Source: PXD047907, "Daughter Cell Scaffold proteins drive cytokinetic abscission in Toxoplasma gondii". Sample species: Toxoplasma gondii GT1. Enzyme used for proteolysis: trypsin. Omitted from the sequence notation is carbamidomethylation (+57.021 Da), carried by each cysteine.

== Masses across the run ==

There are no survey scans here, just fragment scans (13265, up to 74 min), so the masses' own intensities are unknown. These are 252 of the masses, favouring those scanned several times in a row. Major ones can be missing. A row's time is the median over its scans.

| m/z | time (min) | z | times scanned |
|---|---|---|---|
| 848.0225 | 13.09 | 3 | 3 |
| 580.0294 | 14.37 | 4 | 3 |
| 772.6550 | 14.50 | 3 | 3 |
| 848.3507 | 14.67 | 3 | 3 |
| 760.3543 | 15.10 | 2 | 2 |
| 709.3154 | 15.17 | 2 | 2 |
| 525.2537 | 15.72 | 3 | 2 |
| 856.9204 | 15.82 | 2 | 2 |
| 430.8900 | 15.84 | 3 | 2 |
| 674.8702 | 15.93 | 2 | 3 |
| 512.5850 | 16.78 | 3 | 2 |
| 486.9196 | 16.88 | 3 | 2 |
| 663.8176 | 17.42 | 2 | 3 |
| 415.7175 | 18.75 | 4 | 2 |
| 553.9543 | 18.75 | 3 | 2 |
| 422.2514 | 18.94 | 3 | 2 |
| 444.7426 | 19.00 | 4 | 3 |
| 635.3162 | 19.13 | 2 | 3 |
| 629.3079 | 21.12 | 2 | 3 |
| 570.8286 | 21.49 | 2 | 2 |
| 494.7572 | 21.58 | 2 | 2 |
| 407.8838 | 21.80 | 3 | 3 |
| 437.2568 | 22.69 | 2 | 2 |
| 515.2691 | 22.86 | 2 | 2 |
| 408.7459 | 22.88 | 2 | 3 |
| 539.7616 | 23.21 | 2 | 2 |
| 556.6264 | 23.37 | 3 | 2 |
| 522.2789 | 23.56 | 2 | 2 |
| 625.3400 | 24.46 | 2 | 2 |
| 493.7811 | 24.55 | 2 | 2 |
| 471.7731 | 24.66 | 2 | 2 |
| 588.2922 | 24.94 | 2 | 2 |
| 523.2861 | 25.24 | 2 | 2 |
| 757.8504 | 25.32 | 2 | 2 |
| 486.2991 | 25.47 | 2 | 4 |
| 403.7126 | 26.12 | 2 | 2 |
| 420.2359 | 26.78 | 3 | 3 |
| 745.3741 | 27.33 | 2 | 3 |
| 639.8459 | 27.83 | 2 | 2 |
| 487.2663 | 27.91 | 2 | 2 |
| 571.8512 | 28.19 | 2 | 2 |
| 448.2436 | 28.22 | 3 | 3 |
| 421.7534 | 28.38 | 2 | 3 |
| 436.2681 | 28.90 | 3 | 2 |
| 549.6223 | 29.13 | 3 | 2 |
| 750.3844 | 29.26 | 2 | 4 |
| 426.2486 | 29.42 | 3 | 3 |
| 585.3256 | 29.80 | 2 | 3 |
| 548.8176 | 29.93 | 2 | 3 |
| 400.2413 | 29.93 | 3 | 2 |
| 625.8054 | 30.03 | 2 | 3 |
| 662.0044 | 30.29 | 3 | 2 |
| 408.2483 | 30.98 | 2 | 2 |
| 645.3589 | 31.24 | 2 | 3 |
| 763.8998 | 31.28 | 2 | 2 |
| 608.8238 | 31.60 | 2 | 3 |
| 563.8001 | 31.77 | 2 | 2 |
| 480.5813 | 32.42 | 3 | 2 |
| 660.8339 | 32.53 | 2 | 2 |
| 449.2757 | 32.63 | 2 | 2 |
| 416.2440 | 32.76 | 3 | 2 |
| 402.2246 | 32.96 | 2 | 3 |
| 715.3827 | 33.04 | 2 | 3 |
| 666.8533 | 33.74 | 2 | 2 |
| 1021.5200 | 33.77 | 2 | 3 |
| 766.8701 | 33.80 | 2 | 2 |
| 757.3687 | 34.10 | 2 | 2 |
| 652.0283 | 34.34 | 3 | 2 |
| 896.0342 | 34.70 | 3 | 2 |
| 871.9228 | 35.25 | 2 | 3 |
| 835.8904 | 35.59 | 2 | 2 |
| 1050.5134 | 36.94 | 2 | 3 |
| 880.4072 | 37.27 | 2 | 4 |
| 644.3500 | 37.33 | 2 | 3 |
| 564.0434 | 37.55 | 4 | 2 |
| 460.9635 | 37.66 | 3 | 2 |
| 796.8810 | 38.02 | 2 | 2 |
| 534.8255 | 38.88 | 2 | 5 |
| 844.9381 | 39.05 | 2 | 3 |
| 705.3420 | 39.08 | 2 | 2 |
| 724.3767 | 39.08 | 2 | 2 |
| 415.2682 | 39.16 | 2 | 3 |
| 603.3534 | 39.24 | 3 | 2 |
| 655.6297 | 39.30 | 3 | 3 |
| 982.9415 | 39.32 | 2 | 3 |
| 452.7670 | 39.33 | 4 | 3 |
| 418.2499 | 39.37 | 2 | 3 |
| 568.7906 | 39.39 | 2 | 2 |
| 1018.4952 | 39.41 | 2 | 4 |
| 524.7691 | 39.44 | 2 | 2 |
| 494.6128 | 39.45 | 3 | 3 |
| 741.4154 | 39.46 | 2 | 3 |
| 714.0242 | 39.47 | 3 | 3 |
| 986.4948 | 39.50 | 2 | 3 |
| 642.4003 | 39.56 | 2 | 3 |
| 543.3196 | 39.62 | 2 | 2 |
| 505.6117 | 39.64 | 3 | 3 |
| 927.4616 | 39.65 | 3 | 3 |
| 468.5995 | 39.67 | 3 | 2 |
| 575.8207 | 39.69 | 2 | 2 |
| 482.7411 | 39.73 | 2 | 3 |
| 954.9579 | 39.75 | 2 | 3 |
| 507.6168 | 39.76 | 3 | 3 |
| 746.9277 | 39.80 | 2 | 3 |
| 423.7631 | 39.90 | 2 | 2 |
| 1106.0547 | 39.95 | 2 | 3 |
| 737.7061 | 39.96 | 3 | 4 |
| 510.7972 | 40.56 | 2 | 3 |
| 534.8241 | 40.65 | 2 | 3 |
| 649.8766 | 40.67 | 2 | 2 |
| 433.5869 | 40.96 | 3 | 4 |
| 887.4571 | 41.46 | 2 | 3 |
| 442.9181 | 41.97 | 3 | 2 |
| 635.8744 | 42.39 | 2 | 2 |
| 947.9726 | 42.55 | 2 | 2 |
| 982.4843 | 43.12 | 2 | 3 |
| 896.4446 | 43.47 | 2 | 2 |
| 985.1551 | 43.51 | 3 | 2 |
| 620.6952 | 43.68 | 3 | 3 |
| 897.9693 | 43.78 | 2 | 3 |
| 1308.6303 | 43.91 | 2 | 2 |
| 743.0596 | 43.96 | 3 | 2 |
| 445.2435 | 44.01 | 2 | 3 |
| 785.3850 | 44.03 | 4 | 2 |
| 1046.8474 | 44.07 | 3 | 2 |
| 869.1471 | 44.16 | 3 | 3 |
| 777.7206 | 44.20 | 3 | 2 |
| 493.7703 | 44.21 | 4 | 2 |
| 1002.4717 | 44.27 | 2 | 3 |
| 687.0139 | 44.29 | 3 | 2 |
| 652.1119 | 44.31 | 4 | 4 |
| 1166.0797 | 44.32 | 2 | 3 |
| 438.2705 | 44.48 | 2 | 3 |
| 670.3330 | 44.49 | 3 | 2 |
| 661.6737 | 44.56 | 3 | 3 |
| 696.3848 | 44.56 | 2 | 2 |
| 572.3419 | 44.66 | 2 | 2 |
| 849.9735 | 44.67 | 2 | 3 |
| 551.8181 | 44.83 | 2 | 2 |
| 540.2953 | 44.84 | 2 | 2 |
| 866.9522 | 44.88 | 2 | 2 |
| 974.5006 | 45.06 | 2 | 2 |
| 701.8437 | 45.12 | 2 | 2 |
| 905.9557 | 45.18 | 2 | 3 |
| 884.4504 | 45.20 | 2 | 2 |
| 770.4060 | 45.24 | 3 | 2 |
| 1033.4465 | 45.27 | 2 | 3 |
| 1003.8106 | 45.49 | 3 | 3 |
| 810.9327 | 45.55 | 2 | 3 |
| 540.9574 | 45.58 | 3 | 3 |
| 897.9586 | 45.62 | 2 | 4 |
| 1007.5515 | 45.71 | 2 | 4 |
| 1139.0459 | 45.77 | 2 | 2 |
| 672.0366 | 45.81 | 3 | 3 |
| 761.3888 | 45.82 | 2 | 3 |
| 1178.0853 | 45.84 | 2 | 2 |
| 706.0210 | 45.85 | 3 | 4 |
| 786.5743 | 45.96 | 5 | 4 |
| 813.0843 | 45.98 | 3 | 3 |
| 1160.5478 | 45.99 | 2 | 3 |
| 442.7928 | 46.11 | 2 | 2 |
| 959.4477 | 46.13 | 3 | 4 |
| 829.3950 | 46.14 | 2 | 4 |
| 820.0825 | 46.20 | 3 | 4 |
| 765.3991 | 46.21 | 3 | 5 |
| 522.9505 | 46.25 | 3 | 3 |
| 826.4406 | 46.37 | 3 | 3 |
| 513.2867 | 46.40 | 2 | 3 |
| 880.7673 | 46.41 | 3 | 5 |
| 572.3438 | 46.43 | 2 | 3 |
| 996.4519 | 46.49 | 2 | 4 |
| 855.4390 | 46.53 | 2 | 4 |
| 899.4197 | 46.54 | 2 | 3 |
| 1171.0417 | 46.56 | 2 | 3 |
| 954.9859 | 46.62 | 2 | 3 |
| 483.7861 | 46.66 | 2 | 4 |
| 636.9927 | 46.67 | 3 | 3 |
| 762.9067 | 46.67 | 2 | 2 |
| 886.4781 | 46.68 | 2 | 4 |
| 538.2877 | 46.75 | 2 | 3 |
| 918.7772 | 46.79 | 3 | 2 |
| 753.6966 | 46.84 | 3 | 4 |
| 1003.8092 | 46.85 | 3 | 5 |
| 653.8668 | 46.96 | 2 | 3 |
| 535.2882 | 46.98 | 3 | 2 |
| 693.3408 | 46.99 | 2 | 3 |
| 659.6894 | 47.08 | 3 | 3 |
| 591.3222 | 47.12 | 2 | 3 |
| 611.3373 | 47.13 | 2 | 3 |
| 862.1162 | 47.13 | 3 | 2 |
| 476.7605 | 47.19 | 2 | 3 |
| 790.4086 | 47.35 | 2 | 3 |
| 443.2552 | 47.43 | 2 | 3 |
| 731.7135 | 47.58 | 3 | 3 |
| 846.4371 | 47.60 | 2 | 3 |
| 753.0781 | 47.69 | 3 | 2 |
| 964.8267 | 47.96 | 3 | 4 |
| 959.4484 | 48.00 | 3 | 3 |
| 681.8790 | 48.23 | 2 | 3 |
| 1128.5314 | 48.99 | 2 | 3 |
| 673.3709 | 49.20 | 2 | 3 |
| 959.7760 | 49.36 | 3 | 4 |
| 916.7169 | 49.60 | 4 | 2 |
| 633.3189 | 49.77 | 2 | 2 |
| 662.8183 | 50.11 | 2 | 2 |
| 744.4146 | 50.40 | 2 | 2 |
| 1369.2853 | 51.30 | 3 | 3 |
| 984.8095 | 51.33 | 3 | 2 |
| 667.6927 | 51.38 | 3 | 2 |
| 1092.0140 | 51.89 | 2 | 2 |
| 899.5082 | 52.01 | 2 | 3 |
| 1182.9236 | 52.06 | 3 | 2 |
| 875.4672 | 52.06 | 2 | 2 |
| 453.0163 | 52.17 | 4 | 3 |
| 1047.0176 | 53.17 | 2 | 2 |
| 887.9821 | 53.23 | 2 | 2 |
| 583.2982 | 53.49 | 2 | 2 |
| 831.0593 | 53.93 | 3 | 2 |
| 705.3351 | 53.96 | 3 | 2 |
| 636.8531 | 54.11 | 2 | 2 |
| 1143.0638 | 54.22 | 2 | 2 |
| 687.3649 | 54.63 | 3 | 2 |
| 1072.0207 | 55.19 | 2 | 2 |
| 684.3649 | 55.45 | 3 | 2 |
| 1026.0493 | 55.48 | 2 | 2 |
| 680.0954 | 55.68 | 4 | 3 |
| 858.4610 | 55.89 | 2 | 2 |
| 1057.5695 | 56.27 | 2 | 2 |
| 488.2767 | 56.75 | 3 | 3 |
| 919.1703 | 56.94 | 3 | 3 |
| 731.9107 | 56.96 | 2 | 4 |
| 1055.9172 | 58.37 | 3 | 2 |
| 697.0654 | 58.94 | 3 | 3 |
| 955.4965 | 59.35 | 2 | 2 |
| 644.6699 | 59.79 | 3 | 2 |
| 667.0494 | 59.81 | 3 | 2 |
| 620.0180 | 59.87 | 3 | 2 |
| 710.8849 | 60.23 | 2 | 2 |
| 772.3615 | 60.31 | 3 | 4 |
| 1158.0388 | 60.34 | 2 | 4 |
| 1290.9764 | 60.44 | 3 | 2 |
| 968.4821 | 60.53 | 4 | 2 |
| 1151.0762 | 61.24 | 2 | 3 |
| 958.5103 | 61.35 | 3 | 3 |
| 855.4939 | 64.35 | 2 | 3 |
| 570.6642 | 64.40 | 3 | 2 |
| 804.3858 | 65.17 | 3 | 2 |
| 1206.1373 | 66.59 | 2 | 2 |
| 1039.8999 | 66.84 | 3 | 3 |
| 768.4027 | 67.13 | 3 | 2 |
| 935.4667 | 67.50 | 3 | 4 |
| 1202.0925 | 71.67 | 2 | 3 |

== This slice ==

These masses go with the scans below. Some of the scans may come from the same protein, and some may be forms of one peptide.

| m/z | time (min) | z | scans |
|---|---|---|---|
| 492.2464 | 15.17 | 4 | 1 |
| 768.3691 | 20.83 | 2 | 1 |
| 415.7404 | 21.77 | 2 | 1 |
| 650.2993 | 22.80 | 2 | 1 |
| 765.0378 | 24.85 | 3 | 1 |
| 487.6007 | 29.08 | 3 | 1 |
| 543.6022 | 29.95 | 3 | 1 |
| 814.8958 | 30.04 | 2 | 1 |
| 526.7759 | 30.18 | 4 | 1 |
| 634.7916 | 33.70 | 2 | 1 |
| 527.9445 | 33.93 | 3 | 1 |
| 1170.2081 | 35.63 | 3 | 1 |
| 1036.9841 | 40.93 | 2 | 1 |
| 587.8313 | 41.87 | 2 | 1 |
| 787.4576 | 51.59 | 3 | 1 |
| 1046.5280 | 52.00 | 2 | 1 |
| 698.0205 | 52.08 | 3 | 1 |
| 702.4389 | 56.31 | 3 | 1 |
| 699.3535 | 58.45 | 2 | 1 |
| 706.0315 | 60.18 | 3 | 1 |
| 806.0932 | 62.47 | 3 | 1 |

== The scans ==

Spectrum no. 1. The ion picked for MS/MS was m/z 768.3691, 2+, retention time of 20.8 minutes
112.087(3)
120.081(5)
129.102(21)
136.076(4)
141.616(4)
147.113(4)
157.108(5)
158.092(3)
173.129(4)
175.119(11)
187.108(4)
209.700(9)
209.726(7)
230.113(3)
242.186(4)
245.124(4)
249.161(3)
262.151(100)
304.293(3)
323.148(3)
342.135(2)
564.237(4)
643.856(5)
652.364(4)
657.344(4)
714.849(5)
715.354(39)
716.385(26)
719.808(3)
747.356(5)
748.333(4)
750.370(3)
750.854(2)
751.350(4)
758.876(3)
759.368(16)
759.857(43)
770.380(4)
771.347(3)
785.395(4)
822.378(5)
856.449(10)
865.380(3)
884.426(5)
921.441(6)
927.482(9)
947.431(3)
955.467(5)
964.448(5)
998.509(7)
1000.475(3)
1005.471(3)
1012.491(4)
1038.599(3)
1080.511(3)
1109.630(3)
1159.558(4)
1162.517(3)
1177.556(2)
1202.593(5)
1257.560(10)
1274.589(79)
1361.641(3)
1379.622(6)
Assignments: 112.09 (Imm-R-NH3) | 120.08 (Imm-F) | 157.11 (y1-H2O) | 158.09 (y1-NH3) | 175.12 (y1) | 245.12 (y2-NH3) | 262.15 (y2) | 564.24 (y5-NH3) | 759.37 (p-H2O++) | 759.86 (p-NH3++) | 771.35 (b10) | 884.43 (b11) | 955.47 (b12) | 1005.47 (y11-H2O) | 1012.49 (b13) | 1080.51 (y12) | 1159.56 (b14) | 1257.56 (b15-NH3) | 1274.59 (b15) | 1379.62 (y16)
Putative peptide: RGGGQGGGGSLAGFDSR - 99%
Source protein: SAG-related sequence SRS29C (TGRH88_077470, A0A7J6K383)

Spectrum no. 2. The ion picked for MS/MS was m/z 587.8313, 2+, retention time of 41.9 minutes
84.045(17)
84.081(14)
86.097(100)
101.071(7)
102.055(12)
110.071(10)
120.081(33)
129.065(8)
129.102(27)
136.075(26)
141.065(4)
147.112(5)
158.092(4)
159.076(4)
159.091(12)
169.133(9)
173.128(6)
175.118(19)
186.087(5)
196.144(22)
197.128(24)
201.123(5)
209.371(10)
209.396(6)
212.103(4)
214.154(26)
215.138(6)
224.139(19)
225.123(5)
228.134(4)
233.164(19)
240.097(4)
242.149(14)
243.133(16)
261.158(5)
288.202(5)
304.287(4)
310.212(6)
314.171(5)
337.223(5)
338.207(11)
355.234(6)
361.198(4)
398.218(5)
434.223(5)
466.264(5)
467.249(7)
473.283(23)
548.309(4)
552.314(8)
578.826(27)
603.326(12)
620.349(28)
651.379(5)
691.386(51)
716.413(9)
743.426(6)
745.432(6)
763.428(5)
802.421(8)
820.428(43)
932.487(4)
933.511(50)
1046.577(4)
Assignments: 84.05 (Imm-E-H2O) | 86.10 (Imm-L/I) | 101.07 (a1) | 102.06 (Imm-E) | 120.08 (Imm-F) | 158.09 (y1-NH3) | 175.12 (y1) | 186.09 (internal-GQ) | 214.15 (a2) | 215.14 (internal-LE-CO) | 224.14 (b2-H2O) | 225.12 (b2-NH3) | 242.15 (b2) | 243.13 (internal-LE) | 288.20 (y2) | 314.17 (internal-LEA) | 337.22 (b3-H2O) | 338.21 (b3-NH3) | 355.23 (b3) | 466.26 (b4-H2O) | 467.25 (b4-NH3) | 473.28 (y4) | 578.83 (p-H2O++) | 603.33 (y5-NH3) | 620.35 (y5) | 691.39 (y6) | 802.42 (y7-H2O) | 820.43 (y7) | 933.51 (y8)
Putative peptide: QLLEAFGQLR - 99%
Source protein: RNA recognition motif-containing protein (TGGT1_291950, S7UPP3)

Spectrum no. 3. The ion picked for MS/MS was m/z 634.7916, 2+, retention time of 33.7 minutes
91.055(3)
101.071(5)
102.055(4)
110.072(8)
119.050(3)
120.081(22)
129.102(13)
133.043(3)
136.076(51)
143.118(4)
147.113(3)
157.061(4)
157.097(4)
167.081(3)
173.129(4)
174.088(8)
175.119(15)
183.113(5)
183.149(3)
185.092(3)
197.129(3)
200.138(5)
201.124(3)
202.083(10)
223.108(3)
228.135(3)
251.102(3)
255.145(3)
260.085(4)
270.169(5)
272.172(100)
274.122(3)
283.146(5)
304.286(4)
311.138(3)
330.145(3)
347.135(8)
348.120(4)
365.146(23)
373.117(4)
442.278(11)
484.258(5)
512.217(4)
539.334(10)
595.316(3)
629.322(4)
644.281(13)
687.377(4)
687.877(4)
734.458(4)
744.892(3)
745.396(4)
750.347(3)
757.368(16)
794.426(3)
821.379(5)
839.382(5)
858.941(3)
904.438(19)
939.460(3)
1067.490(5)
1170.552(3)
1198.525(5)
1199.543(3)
Assignments: 120.08 (Imm-F) | 133.04 (Imm-C(cam)) | 136.08 (Imm-Y) | 174.09 (a2) | 175.12 (y1) | 202.08 (b2) | 223.11 (internal-SY-CO) | 251.10 (internal-SY) | 255.15 (y2-NH3) | 272.17 (y2) | 274.12 (internal-IC) | 283.15 (internal-YF-CO) | 311.14 (internal-YF) | 347.14 (b3-H2O) | 348.12 (b3-NH3) | 365.15 (b3) | 373.12 (internal-CPD) | 484.26 (y4) | 512.22 (b4) | 644.28 (y5) | 757.37 (y6) | 904.44 (y7) | 1067.49 (y8)
Putative peptide: NSYFICPDPR - 99%
Source protein: Glucosephosphate-mutase GPM2 (TGGT1_318580, A0A125YJC3)

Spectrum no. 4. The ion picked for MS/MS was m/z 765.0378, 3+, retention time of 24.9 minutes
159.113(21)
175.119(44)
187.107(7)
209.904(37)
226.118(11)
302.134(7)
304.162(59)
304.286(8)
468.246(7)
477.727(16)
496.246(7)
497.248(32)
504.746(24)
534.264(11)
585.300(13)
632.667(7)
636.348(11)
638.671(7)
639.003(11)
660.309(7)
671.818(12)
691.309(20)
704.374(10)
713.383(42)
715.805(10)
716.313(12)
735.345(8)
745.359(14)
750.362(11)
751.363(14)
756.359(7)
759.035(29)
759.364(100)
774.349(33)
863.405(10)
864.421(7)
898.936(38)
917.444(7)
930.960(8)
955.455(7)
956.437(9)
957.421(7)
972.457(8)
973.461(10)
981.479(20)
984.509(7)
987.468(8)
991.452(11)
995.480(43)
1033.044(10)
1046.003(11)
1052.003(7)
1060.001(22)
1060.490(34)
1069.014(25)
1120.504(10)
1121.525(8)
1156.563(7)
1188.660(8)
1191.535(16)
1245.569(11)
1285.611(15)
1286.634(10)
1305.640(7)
Assignments: 175.12 (y1) | 226.12 (internal-PQ) | 304.16 (y2) | 477.73 (b8-H2O++) | 497.25 (b4) | 504.75 (y7++) | 534.26 (b9-H2O++) | 660.31 (b5) | 735.35 (y5-NH3) | 751.36 (y12-H2O++) | 759.04 (p-H2O+++) | 759.36 (p-NH3+++) | 774.35 (b6) | 863.41 (y6-NH3) | 898.94 (y14++) | 930.96 (b15++) | 956.44 (y15++) | 972.46 (b8) | 973.46 (b8 13C) | 991.45 (y7-NH3) | 995.48 (b16++) | 1060.00 (b17++) | 1060.49 (y17-NH3++) | 1069.01 (y17++) | 1120.50 (y8-NH3) | 1156.56 (b10) | 1191.54 (y9-NH3) | 1285.61 (b11)
Putative peptide: RPQDYNPTLAEQQYREER - 99%
Source protein: RNA recognition motif-containing protein (TGGT1_291950, S7UPP3)

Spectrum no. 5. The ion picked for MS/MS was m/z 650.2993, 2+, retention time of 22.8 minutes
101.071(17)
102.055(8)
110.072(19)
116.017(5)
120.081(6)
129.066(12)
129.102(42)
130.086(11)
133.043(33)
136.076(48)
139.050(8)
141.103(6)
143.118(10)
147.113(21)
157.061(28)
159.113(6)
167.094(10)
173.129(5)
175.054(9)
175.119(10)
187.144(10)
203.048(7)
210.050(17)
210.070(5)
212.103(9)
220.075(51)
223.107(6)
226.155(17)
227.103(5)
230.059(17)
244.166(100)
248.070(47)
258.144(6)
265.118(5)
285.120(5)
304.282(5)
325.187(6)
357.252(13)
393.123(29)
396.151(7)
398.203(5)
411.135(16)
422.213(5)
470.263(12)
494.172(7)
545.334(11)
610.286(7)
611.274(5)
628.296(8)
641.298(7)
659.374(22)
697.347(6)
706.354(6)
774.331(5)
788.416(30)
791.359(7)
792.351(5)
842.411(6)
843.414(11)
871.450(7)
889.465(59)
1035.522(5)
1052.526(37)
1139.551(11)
Assignments: 102.06 (Imm-E) | 129.10 (y1-H2O) | 130.09 (y1-NH3) | 133.04 (a1) | 136.08 (Imm-Y) | 147.11 (y1) | 220.08 (a2) | 226.16 (y2-H2O) | 230.06 (b2-H2O) | 244.17 (y2) | 248.07 (b2) | 265.12 (internal-YT) | 357.25 (y3) | 393.12 (b3-H2O) | 411.14 (b3) | 494.17 (b4-H2O) | 545.33 (y5) | 641.30 (p-H2O++) | 659.37 (y6) | 788.42 (y7) | 871.45 (y8-H2O) | 889.47 (y8) | 1052.53 (y9) | 1139.55 (y10)
Putative peptide: CSYTENSTLPK - 99%
Source protein: SAG-related sequence SRS29C (TGRH88_077470, A0A7J6K383)

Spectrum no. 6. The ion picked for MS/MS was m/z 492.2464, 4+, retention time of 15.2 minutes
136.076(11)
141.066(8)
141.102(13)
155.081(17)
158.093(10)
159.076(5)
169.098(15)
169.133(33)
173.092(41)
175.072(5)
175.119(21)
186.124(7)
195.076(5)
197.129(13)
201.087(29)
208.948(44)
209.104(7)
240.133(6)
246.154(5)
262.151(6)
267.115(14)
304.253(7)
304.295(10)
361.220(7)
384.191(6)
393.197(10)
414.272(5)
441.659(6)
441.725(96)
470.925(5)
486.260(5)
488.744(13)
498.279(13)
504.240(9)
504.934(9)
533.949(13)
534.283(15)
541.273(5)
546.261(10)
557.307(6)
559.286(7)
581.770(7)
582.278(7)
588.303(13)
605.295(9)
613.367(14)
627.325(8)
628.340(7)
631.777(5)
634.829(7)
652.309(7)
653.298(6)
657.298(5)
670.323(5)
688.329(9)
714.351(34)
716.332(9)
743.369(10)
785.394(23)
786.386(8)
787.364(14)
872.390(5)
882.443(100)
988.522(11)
Assignments: 141.07 (internal-AS-H2O) | 141.10 (internal-PA-CO) | 158.09 (y1-NH3) | 159.08 (internal-AS) | 169.10 (internal-PA) | 169.13 (internal-PV-CO) | 173.09 (a2) | 175.12 (y1) | 186.12 (internal-GK) | 197.13 (internal-PV) | 201.09 (b2) | 262.15 (y2) | 361.22 (y3) | 384.19 (y7-H2O++) | 393.20 (y7++) | 441.73 (y8++) | 498.28 (y4) | 627.33 (y5) | 670.32 (b14++) | 688.33 (a7) | 714.35 (y6) | 716.33 (b7) | 785.39 (y7) | 787.36 (b8) | 882.44 (y8)
Putative peptide: AEESGKNATPVPASEHVSR - 99%
Source protein: RNA recognition motif-containing protein (TGGT1_291950, S7UPP3)

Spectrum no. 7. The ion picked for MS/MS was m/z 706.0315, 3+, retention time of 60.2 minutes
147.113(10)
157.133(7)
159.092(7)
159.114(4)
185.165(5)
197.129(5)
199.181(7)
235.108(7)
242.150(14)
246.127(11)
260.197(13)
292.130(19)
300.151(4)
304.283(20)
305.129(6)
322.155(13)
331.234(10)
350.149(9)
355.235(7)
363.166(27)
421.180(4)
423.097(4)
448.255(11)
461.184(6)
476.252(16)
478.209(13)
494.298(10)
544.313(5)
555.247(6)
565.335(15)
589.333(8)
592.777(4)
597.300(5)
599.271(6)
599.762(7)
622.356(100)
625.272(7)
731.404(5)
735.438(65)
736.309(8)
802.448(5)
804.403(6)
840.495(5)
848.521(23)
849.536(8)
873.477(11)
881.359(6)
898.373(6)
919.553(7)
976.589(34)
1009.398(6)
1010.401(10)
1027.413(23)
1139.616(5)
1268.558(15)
Assignments: 147.11 (y1) | 159.09 (Imm-W) | 235.11 (internal-AY) | 242.15 (internal-LGA) | 260.20 (y2) | 292.13 (internal-YQ) | 322.16 (a2) | 331.23 (y3) | 350.15 (b2) | 355.24 (internal-LGAI) | 363.17 (internal-GAYA) | 461.18 (b3-NH3) | 478.21 (b3) | 494.30 (y4) | 565.34 (y5) | 622.36 (y6) | 625.27 (b4) | 735.44 (y7) | 848.52 (y8) | 898.37 (b7) | 919.55 (y9) | 976.59 (y10) | 1009.40 (b8-H2O) | 1027.41 (b8) | 1268.56 (b11)
Putative peptide: WYQFTGDELGAILGAYAIK - 99%
Source protein: Glucosephosphate-mutase GPM2 (TGGT1_318580, A0A125YJC3)

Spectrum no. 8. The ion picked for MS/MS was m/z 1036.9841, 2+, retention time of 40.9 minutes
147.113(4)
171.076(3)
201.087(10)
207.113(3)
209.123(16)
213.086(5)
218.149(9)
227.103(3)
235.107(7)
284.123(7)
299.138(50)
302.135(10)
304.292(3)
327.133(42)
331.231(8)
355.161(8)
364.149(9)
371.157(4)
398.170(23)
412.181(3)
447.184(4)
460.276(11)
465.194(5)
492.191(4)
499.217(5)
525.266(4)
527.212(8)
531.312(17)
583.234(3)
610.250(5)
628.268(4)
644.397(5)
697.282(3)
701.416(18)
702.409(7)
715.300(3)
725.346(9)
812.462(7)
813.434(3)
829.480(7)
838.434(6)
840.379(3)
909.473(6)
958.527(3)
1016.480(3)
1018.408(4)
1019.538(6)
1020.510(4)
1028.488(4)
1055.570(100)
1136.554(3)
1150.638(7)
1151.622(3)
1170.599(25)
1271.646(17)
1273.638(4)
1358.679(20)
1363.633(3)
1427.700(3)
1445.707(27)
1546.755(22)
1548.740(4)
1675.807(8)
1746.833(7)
Assignments: 147.11 (y1) | 201.09 (internal-AE) | 207.11 (internal-YA-CO) | 213.09 (internal-DP) | 218.15 (y2) | 227.10 (internal-PE) | 235.11 (internal-YA) | 284.12 (internal-AET-H2O) | 299.14 (a2) | 302.14 (internal-AET) | 327.13 (b2) | 331.23 (y3) | 355.16 (internal-PEQ) | 364.15 (internal-YAE) | 398.17 (b3) | 412.18 (internal-PEQG) | 460.28 (y4) | 465.19 (internal-YAET) | 499.22 (a4) | 525.27 (internal-PEQGL) | 527.21 (b4) | 531.31 (y5) | 610.25 (b5-H2O) | 628.27 (b5) | 644.40 (y6) | 697.28 (b6-H2O) | 701.42 (y7) | 715.30 (b6) | 829.48 (y8) | 958.53 (y9) | 1018.41 (b9) | 1055.57 (y10) | 1170.60 (y11) | 1271.65 (y12) | 1358.68 (y13) | 1427.70 (y14-H2O) | 1445.71 (y14) | 1546.76 (y15) | 1675.81 (y16) | 1746.83 (y17)
Putative peptide: YYAETSSTDPEQGLAELAK - 99%
Source protein: Glucosephosphate-mutase GPM2 (TGGT1_318580, A0A125YJC3)

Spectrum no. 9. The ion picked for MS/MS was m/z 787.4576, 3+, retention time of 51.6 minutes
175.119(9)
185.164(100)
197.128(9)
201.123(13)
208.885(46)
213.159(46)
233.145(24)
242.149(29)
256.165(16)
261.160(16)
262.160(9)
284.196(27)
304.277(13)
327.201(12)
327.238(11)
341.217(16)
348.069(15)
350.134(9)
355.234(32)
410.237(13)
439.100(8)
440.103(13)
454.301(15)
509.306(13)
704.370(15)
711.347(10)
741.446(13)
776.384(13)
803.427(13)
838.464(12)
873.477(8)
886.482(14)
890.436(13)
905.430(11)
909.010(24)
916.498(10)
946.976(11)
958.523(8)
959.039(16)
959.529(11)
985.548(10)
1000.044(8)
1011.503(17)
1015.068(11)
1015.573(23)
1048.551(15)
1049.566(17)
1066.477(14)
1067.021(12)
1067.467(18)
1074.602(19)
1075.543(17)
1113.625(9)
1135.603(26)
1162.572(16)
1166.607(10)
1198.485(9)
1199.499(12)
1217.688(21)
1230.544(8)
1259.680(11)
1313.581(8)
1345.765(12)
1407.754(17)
Assignments: 185.16 (a2) | 213.16 (b2) | 233.15 (y2) | 242.15 (internal-AAV) | 256.17 (internal-IAA) | 284.20 (b3) | 327.24 (a4) | 341.22 (internal-IQV) | 350.13 (internal-SDF) | 355.23 (b4) | 410.24 (internal-PAIQ) | 454.30 (b5) | 509.31 (internal-PAIQV) | 741.45 (y7) | 916.50 (b9) | 1015.07 (b19++) | 1015.57 (b10) | 1074.60 (y20++) | 1217.69 (y11) | 1345.77 (y12)
Putative peptide: VIAAVISDFVKPEIHPAIQVTL - 90%
Source protein: Glucosephosphate-mutase GPM2 (TGGT1_318580, A0A125YJC3)

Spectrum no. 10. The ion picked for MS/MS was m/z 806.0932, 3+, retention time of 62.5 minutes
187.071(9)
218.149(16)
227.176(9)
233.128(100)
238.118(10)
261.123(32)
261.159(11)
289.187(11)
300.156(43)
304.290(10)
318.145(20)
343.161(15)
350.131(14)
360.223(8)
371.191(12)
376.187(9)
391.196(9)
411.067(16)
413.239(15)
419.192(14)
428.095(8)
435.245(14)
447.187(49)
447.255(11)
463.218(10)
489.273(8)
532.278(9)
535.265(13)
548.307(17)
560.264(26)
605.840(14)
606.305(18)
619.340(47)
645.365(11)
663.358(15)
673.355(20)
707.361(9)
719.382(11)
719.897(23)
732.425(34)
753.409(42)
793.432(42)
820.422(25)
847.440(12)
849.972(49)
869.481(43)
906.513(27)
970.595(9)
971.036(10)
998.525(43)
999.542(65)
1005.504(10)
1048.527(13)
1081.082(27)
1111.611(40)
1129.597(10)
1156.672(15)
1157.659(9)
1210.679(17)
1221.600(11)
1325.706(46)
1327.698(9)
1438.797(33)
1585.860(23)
Assignments: 187.07 (internal-GE) | 218.15 (y2) | 227.18 (internal-IL) | 233.13 (internal-PY-CO) | 238.12 (b3-H2O) | 261.12 (internal-PY) | 261.16 (internal-LF) | 289.19 (y3) | 300.16 (internal-GEI) | 318.15 (internal-PYG) | 360.22 (y4) | 376.19 (internal-FID) | 391.20 (a4) | 413.24 (internal-GEIL) | 419.19 (b4) | 435.25 (y9++) | 447.19 (internal-PYGE) | 447.26 (y5) | 463.22 (internal-YGEI) | 489.27 (internal-LFID) | 548.31 (y6) | 605.84 (y12++) | 619.34 (y7) | 663.36 (y13++) | 673.36 (internal-PYGEIL) | 719.90 (y14++) | 732.43 (y8) | 753.41 (y21+++) | 793.43 (y15++) | 849.97 (y16++) | 869.48 (y9) | 906.51 (y17++) | 971.04 (y18++) | 998.53 (y10) | 999.54 (y19++) | 1081.08 (y20++) | 1111.61 (y11) | 1129.60 (y21++) | 1210.68 (y12) | 1325.71 (y13) | 1438.80 (y14) | 1585.86 (y15)
Putative peptide: ASPYGEILFIDVLEHLATSAAAK - 99%
Source protein: RNA recognition motif-containing protein (TGGT1_291950, S7UPP3)

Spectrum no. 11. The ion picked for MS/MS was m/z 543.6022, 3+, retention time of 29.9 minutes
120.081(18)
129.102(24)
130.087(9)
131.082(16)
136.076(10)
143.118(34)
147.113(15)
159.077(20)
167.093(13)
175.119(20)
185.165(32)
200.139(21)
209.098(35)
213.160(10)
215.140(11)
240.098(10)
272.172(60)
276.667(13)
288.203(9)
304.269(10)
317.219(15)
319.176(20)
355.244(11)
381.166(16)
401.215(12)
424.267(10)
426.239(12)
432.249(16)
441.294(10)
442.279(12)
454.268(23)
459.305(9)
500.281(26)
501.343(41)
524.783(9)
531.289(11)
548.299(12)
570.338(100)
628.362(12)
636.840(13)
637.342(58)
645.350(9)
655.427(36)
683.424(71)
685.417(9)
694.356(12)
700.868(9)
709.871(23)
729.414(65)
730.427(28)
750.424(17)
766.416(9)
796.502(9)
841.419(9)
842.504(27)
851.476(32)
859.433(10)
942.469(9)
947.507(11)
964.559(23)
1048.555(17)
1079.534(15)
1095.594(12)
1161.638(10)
Assignments: 131.08 (a2) | 159.08 (b2) | 175.12 (y1) | 272.17 (y2) | 319.18 (y5++) | 401.22 (y3) | 426.24 (y7++) | 500.28 (y4) | 548.30 (y9++) | 637.34 (y5) | 750.42 (y6) | 851.48 (y7) | 964.56 (y8) | 1095.59 (y9)
Putative peptide: TGNTCMLTIHVEPR - 99%
Source protein: SAG-related sequence SRS29C (TGRH88_077470, A0A7J6K383)

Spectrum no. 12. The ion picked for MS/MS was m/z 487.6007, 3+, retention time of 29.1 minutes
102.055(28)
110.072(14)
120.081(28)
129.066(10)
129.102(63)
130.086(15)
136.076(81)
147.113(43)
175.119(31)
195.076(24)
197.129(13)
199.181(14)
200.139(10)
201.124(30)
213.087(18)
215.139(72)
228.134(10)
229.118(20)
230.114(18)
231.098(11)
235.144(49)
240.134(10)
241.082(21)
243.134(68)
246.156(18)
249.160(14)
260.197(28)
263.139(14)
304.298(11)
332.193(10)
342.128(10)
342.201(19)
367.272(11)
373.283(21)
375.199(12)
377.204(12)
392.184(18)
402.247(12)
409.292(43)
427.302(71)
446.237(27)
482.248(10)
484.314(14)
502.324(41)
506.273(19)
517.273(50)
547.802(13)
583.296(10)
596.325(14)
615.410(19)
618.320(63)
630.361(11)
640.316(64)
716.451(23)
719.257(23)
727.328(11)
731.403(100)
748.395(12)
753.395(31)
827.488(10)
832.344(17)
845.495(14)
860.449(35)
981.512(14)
Assignments: 102.06 (a1) | 129.10 (y1-H2O) | 130.09 (y1-NH3) | 147.11 (y1) | 231.10 (a2) | 241.08 (b2-H2O) | 260.20 (y2) | 342.13 (b3-H2O) | 373.28 (y3) | 484.31 (y4-H2O) | 502.32 (y4) | 615.41 (y5) | 716.45 (y6) | 727.33 (b6-H2O) | 827.49 (y7-H2O) | 845.50 (y7)
Putative peptide: EETQKETLELLK - 99%
Source protein: Glucosephosphate-mutase GPM2 (TGGT1_318580, A0A125YJC3)

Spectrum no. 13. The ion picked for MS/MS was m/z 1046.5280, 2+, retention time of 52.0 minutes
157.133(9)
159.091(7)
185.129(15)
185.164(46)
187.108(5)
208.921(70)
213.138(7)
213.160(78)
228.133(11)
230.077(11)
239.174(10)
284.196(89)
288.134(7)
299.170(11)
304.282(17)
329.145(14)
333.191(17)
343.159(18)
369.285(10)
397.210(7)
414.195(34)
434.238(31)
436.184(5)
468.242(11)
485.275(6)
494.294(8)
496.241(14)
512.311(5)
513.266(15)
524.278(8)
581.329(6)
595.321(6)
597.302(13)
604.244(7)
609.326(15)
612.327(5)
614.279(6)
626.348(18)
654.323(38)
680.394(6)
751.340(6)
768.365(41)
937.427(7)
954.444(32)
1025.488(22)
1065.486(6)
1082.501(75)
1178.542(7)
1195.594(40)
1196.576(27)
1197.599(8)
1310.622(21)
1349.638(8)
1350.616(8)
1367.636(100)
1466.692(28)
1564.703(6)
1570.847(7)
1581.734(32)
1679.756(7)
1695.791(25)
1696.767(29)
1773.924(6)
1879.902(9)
Assignments: 157.13 (internal-AL-CO) | 159.09 (Imm-W) | 185.13 (internal-AL) | 185.16 (a2) | 213.16 (b2) | 228.13 (internal-LN) | 230.08 (internal-ND) | 284.20 (b3) | 288.13 (internal-TW) | 299.17 (internal-ALN) | 329.15 (internal-NDV) | 333.19 (y2) | 343.16 (internal-LND) | 414.20 (internal-ALND) | 434.24 (y3) | 436.18 (internal-NGYT) | 494.29 (b5-NH3) | 597.30 (y4) | 609.33 (b6-NH3) | 626.35 (b6) | 654.32 (y5) | 751.34 (y6-NH3) | 768.37 (y6) | 937.43 (y7-NH3) | 954.44 (y7) | 1025.49 (y8) | 1065.49 (y9-NH3) | 1082.50 (y9) | 1195.59 (y10) | 1310.62 (y11) | 1349.64 (y12-H2O) | 1350.62 (y12-NH3) | 1367.64 (y12) | 1466.69 (y13) | 1564.70 (y14-NH3) | 1581.73 (y14) | 1695.79 (y15) | 1879.90 (y17)
Putative peptide: LVALNDVGDLGAWNGYTWK - 99%
Source protein: Uncharacterized protein (TGGT1_232130, S7WBP6)

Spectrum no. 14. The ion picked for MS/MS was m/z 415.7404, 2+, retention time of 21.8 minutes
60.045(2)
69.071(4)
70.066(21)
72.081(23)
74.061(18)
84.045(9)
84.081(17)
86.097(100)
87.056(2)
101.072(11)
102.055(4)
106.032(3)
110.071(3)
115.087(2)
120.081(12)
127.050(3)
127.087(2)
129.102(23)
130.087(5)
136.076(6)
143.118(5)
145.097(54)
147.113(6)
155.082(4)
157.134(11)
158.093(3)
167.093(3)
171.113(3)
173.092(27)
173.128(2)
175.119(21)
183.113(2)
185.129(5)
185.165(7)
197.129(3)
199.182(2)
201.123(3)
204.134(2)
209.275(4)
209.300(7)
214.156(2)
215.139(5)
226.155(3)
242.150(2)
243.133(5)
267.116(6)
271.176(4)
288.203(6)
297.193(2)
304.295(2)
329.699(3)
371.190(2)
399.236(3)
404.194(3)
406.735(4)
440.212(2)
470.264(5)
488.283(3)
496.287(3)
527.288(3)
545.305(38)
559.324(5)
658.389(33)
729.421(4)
Assignments: 74.06 (a1) | 84.05 (Imm-E-H2O) | 86.10 (Imm-L/I) | 101.07 (Imm-Q) | 102.06 (Imm-E) | 145.10 (a2) | 155.08 (b2-H2O) | 157.13 (internal-AI-CO) | 158.09 (y1-NH3) | 173.09 (b2) | 175.12 (y1) | 185.13 (internal-AI) | 214.16 (internal-QL-CO) | 215.14 (internal-IE-CO) | 242.15 (internal-QL) | 243.13 (internal-IE) | 271.18 (y2-NH3) | 288.20 (y2) | 329.70 (y5++) | 371.19 (internal-IEQ) | 399.24 (y3-NH3) | 406.74 (p-H2O++) | 545.31 (y4) | 658.39 (y5) | 729.42 (y6)
Putative peptide: TAIEQLR - 95%
Source protein: Uncharacterized protein (TGGT1_232130, S7WBP6)

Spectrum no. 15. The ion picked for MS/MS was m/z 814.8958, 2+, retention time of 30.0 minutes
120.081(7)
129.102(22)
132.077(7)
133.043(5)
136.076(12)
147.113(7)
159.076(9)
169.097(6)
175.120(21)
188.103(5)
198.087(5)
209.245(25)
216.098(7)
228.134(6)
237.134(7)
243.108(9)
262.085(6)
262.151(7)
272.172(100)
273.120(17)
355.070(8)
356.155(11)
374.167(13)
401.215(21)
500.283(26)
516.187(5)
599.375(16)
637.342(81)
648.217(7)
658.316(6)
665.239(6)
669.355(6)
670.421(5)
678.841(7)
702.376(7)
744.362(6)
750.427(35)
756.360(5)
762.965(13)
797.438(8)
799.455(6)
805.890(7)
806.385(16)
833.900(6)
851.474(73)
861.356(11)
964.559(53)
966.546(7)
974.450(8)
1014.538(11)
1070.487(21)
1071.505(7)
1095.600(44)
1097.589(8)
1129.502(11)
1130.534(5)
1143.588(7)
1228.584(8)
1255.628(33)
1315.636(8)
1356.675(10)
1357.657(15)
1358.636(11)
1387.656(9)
The same neutral mass as scan 11, in a different charge state and at about the same time. Recurring here: scan 11's y2, y3, y4, y5, y6, y7, y8 and y9.
Assignments: 133.04 (Imm-C(cam)) | 159.08 (b2) | 175.12 (y1) | 188.10 (internal-NT-CO) | 198.09 (internal-NT-H2O) | 216.10 (internal-NT) | 237.13 (internal-HV) | 262.09 (internal-TC) | 272.17 (y2) | 273.12 (b3) | 356.16 (b4-H2O) | 374.17 (b4) | 401.22 (y3) | 500.28 (y4) | 516.19 (b5-H2O) | 637.34 (y5) | 648.22 (b6-NH3) | 665.24 (b6) | 678.84 (y11++) | 750.43 (y6) | 805.89 (p-H2O++) | 806.39 (p-NH3++) | 851.47 (y7) | 861.36 (b8-H2O) | 964.56 (y8) | 974.45 (b9-H2O) | 1095.60 (y9) | 1228.58 (b11) | 1255.63 (y10) | 1356.68 (y11)
Putative peptide: TGNTCMLTIHVEPR - 99%
Source protein: SAG-related sequence SRS29C (TGRH88_077470, A0A7J6K383)

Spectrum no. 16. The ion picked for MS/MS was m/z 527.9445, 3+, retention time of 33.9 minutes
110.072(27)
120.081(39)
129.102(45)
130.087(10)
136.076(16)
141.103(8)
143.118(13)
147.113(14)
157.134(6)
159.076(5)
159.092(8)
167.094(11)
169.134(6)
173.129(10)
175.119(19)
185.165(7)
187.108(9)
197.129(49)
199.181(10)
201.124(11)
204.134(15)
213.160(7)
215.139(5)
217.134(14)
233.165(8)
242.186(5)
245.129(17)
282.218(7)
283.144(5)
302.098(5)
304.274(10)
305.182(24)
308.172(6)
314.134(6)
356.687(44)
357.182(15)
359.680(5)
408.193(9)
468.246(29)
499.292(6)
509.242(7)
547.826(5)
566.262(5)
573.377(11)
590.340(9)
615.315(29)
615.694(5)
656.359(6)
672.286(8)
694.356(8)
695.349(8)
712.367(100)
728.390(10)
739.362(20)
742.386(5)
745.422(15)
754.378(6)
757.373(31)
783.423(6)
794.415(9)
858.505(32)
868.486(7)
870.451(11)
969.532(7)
Assignments: 120.08 (Imm-F) | 129.10 (y1-H2O) | 130.09 (y1-NH3) | 136.08 (Imm-Y) | 147.11 (y1) | 159.08 (internal-TG) | 173.13 (internal-SL-CO) | 187.11 (y2-NH3) | 201.12 (internal-SL) | 204.13 (y2) | 217.13 (internal-PF-CO) | 242.19 (b2) | 245.13 (internal-PF) | 305.18 (y3) | 314.13 (internal-PSE) | 356.69 (y6++) | 408.19 (internal-PFY) | 468.25 (y4) | 509.24 (internal-PFYT) | 566.26 (internal-PFYTG) | 615.32 (y5) | 694.36 (y6-H2O) | 712.37 (y6) | 739.36 (b7-H2O) | 757.37 (b7) | 870.45 (b8)
Putative peptide: IKDPSESLPFYTGK - 99%
Source protein: Lactoylglutathione lyase (TGGT1_248400, S7V0K3)

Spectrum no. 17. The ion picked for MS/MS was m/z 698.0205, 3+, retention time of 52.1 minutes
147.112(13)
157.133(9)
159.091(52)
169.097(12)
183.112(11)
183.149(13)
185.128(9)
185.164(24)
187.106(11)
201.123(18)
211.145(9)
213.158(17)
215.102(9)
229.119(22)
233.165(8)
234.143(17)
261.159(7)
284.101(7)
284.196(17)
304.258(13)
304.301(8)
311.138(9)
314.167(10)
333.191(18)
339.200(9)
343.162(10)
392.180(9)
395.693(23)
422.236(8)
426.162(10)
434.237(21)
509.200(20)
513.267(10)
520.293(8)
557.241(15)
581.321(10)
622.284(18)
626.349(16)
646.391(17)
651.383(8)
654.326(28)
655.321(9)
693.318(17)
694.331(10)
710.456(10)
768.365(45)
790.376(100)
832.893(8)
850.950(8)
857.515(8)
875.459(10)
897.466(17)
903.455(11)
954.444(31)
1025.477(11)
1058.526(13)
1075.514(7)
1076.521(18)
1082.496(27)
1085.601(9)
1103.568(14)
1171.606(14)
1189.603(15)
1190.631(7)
The same neutral mass as scan 13, in a different charge state and at about the same time. The peaks in common include that scan's b6, y2, y3, y5, y6, y7, y8 and y9.
Assignments: 147.11 (y1) | 159.09 (Imm-W) | 185.16 (a2) | 213.16 (b2) | 284.20 (b3) | 333.19 (y2) | 343.16 (internal-LND) | 434.24 (y3) | 626.35 (b6) | 654.33 (y5) | 768.37 (y6) | 897.47 (b9) | 954.44 (y7) | 1025.48 (y8) | 1082.50 (y9)
Putative peptide: LVALNDVGDLGAWNGYTWK - 99%
Source protein: Uncharacterized protein (TGGT1_232130, S7WBP6)

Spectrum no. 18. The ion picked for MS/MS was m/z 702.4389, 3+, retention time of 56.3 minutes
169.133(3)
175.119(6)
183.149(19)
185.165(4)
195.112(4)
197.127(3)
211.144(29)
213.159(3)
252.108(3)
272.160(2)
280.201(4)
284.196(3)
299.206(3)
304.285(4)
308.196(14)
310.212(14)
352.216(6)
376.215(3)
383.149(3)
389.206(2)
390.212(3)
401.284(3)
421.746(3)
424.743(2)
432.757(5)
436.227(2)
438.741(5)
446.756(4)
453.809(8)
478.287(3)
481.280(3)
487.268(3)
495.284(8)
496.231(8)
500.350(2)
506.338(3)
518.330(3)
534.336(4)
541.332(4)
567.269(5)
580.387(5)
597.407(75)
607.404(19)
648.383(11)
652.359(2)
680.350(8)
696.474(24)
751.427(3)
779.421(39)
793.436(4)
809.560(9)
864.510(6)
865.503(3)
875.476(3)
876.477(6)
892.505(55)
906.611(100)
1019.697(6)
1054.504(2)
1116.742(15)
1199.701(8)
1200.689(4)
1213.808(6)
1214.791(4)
Assignments: 169.13 (internal-VP-CO) | 175.12 (y1) | 183.15 (internal-LP-CO) | 185.17 (a2) | 195.11 (internal-PP) | 197.13 (internal-VP) | 211.14 (internal-LP) | 213.16 (b2) | 252.11 (internal-HN) | 284.20 (b3) | 299.21 (y5++) | 308.20 (internal-LPP) | 310.21 (internal-PLV) | 383.15 (internal-HNM) | 390.21 (b7++) | 401.28 (y3) | 436.23 (internal-AIHN) | 446.76 (b8++) | 453.81 (y8++) | 495.28 (b9++) | 496.23 (internal-IHNM) | 500.35 (y4) | 518.33 (internal-PPLPL) | 534.34 (b5) | 580.39 (y5-NH3) | 597.41 (y5) | 607.40 (y11++) | 648.38 (b6) | 696.47 (y6) | 751.43 (a7) | 779.42 (b7) | 809.56 (y7) | 864.51 (a8) | 875.48 (b8-NH3) | 892.51 (b8) | 906.61 (y8) | 1019.70 (y9) | 1116.74 (y10) | 1199.70 (b11) | 1213.81 (y11)
Putative peptide: VIAIHNMLPPLPLVPVLLR - 99%
Source protein: RNA recognition motif-containing protein (TGGT1_291950, S7UPP3)

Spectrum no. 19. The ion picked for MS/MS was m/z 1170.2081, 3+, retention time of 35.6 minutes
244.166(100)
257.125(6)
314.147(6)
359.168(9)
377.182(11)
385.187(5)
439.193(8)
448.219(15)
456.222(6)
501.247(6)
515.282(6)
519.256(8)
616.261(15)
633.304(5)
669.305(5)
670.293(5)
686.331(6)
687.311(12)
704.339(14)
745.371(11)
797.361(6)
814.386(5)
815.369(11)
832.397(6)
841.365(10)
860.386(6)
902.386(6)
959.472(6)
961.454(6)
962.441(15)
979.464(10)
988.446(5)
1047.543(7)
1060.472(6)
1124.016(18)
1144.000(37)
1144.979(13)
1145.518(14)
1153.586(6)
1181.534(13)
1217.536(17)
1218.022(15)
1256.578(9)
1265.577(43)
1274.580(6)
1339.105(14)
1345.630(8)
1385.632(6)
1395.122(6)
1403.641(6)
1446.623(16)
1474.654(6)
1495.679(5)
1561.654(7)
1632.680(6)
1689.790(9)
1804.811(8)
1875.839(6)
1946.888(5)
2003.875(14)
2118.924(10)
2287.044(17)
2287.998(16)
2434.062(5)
Assignments: nothing assigned
Putative peptide: no confident match

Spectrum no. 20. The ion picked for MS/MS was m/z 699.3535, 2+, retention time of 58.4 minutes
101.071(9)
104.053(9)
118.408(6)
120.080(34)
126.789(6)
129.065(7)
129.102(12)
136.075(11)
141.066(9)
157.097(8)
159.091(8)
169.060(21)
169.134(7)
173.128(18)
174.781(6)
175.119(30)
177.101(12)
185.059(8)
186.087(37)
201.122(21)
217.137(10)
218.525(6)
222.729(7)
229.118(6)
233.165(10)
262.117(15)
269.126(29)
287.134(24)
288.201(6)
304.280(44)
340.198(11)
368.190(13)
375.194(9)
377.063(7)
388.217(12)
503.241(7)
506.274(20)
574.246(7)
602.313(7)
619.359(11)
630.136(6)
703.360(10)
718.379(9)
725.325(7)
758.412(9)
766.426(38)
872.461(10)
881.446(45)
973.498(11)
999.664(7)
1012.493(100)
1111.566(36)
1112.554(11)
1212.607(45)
Assignments: 101.07 (Imm-Q) | 104.05 (Imm-M) | 120.08 (Imm-F) | 169.06 (b2-NH3) | 173.13 (internal-TV-CO) | 175.12 (y1) | 186.09 (b2) | 201.12 (internal-TV) | 269.13 (b3-H2O) | 287.13 (b3) | 288.20 (y2) | 368.19 (b4-H2O) | 506.27 (y4) | 619.36 (y5) | 766.43 (y6) | 881.45 (y7) | 1012.49 (y8) | 1111.57 (y9) | 1212.61 (y10)
Putative peptide: GQTVMDFLMSLR - 99%
Source protein: Glucosephosphate-mutase GPM2 (TGGT1_318580, A0A125YJC3)

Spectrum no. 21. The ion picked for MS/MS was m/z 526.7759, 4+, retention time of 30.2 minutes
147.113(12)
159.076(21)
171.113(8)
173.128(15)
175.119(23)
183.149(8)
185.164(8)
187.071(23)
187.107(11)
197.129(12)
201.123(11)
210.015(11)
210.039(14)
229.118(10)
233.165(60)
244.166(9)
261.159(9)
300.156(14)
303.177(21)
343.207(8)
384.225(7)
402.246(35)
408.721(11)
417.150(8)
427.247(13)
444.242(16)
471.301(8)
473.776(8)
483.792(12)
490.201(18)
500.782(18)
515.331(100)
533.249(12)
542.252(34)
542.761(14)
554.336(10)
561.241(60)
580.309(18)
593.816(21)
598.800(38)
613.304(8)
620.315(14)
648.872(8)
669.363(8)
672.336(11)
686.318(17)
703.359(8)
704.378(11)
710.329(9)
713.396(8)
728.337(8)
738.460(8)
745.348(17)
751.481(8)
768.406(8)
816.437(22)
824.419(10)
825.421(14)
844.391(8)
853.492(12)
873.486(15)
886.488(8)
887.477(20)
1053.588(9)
Assignments: nothing assigned
Putative peptide: no confident match

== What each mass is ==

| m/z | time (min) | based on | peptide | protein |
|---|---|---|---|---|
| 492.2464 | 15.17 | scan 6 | AEESGKNATPVPASEHVSR | RNA recognition motif-containing protein (S7UPP3) |
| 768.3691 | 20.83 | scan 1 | RGGGQGGGGSLAGFDSR | SAG-related sequence SRS29C (A0A7J6K383) |
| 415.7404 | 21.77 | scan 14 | TAIEQLR | Uncharacterized protein (S7WBP6) |
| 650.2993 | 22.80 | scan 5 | CSYTENSTLPK | SAG-related sequence SRS29C (A0A7J6K383) |
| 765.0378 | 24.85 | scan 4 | RPQDYNPTLAEQQYREER | RNA recognition motif-containing protein (S7UPP3) |
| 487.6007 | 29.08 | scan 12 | EETQKETLELLK | Glucosephosphate-mutase GPM2 (A0A125YJC3) |
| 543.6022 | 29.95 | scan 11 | TGNTCMLTIHVEPR | SAG-related sequence SRS29C (A0A7J6K383) |
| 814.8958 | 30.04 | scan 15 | TGNTCMLTIHVEPR | SAG-related sequence SRS29C (A0A7J6K383) |
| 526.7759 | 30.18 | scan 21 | unlabelled | - |
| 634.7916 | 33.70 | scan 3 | NSYFICPDPR | Glucosephosphate-mutase GPM2 (A0A125YJC3) |
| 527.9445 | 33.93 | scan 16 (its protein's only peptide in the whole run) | IKDPSESLPFYTGK | Lactoylglutathione lyase (S7V0K3) (rests on one peptide) |
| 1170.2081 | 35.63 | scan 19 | unlabelled | - |
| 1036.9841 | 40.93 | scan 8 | YYAETSSTDPEQGLAELAK | Glucosephosphate-mutase GPM2 (A0A125YJC3) |
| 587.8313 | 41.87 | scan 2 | QLLEAFGQLR | RNA recognition motif-containing protein (S7UPP3) |
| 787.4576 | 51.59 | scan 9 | VIAAVISDFVKPEIHPAIQVTL | Glucosephosphate-mutase GPM2 (A0A125YJC3) |
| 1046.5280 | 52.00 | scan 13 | LVALNDVGDLGAWNGYTWK | Uncharacterized protein (S7WBP6) |
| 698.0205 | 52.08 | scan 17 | LVALNDVGDLGAWNGYTWK | Uncharacterized protein (S7WBP6) |
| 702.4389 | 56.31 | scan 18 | VIAIHNMLPPLPLVPVLLR | RNA recognition motif-containing protein (S7UPP3) |
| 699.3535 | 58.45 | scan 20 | GQTVMDFLMSLR | Glucosephosphate-mutase GPM2 (A0A125YJC3) |
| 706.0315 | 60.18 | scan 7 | WYQFTGDELGAILGAYAIK | Glucosephosphate-mutase GPM2 (A0A125YJC3) |
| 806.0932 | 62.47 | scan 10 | ASPYGEILFIDVLEHLATSAAAK | RNA recognition motif-containing protein (S7UPP3) |

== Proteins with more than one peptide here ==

- Scans 1, 5, 11 and 15: 3 peptides of SAG-related sequence SRS29C (TGRH88_077470, A0A7J6K383). These scans cover residues 173-186, 197-207 and 329-345 of its 372 residues.
- Scans 2, 4, 6, 10 and 18: 5 peptides of RNA recognition motif-containing protein (TGGT1_291950, S7UPP3). These scans cover residues 267-284, 347-356, 450-468, 479-501 and 598-616 of its 725 residues.
- Scans 3, 7, 8, 9, 12 and 20: 6 peptides of Glucosephosphate-mutase GPM2 (TGGT1_318580, A0A125YJC3). These scans cover residues 27-38, 339-357, 455-466, 476-485 and 557-597 of its 597 residues.
- Scans 13, 14 and 17: 2 peptides of Uncharacterized protein (TGGT1_232130, S7WBP6). These scans cover residues 228-246 and 424-430 of its 456 residues.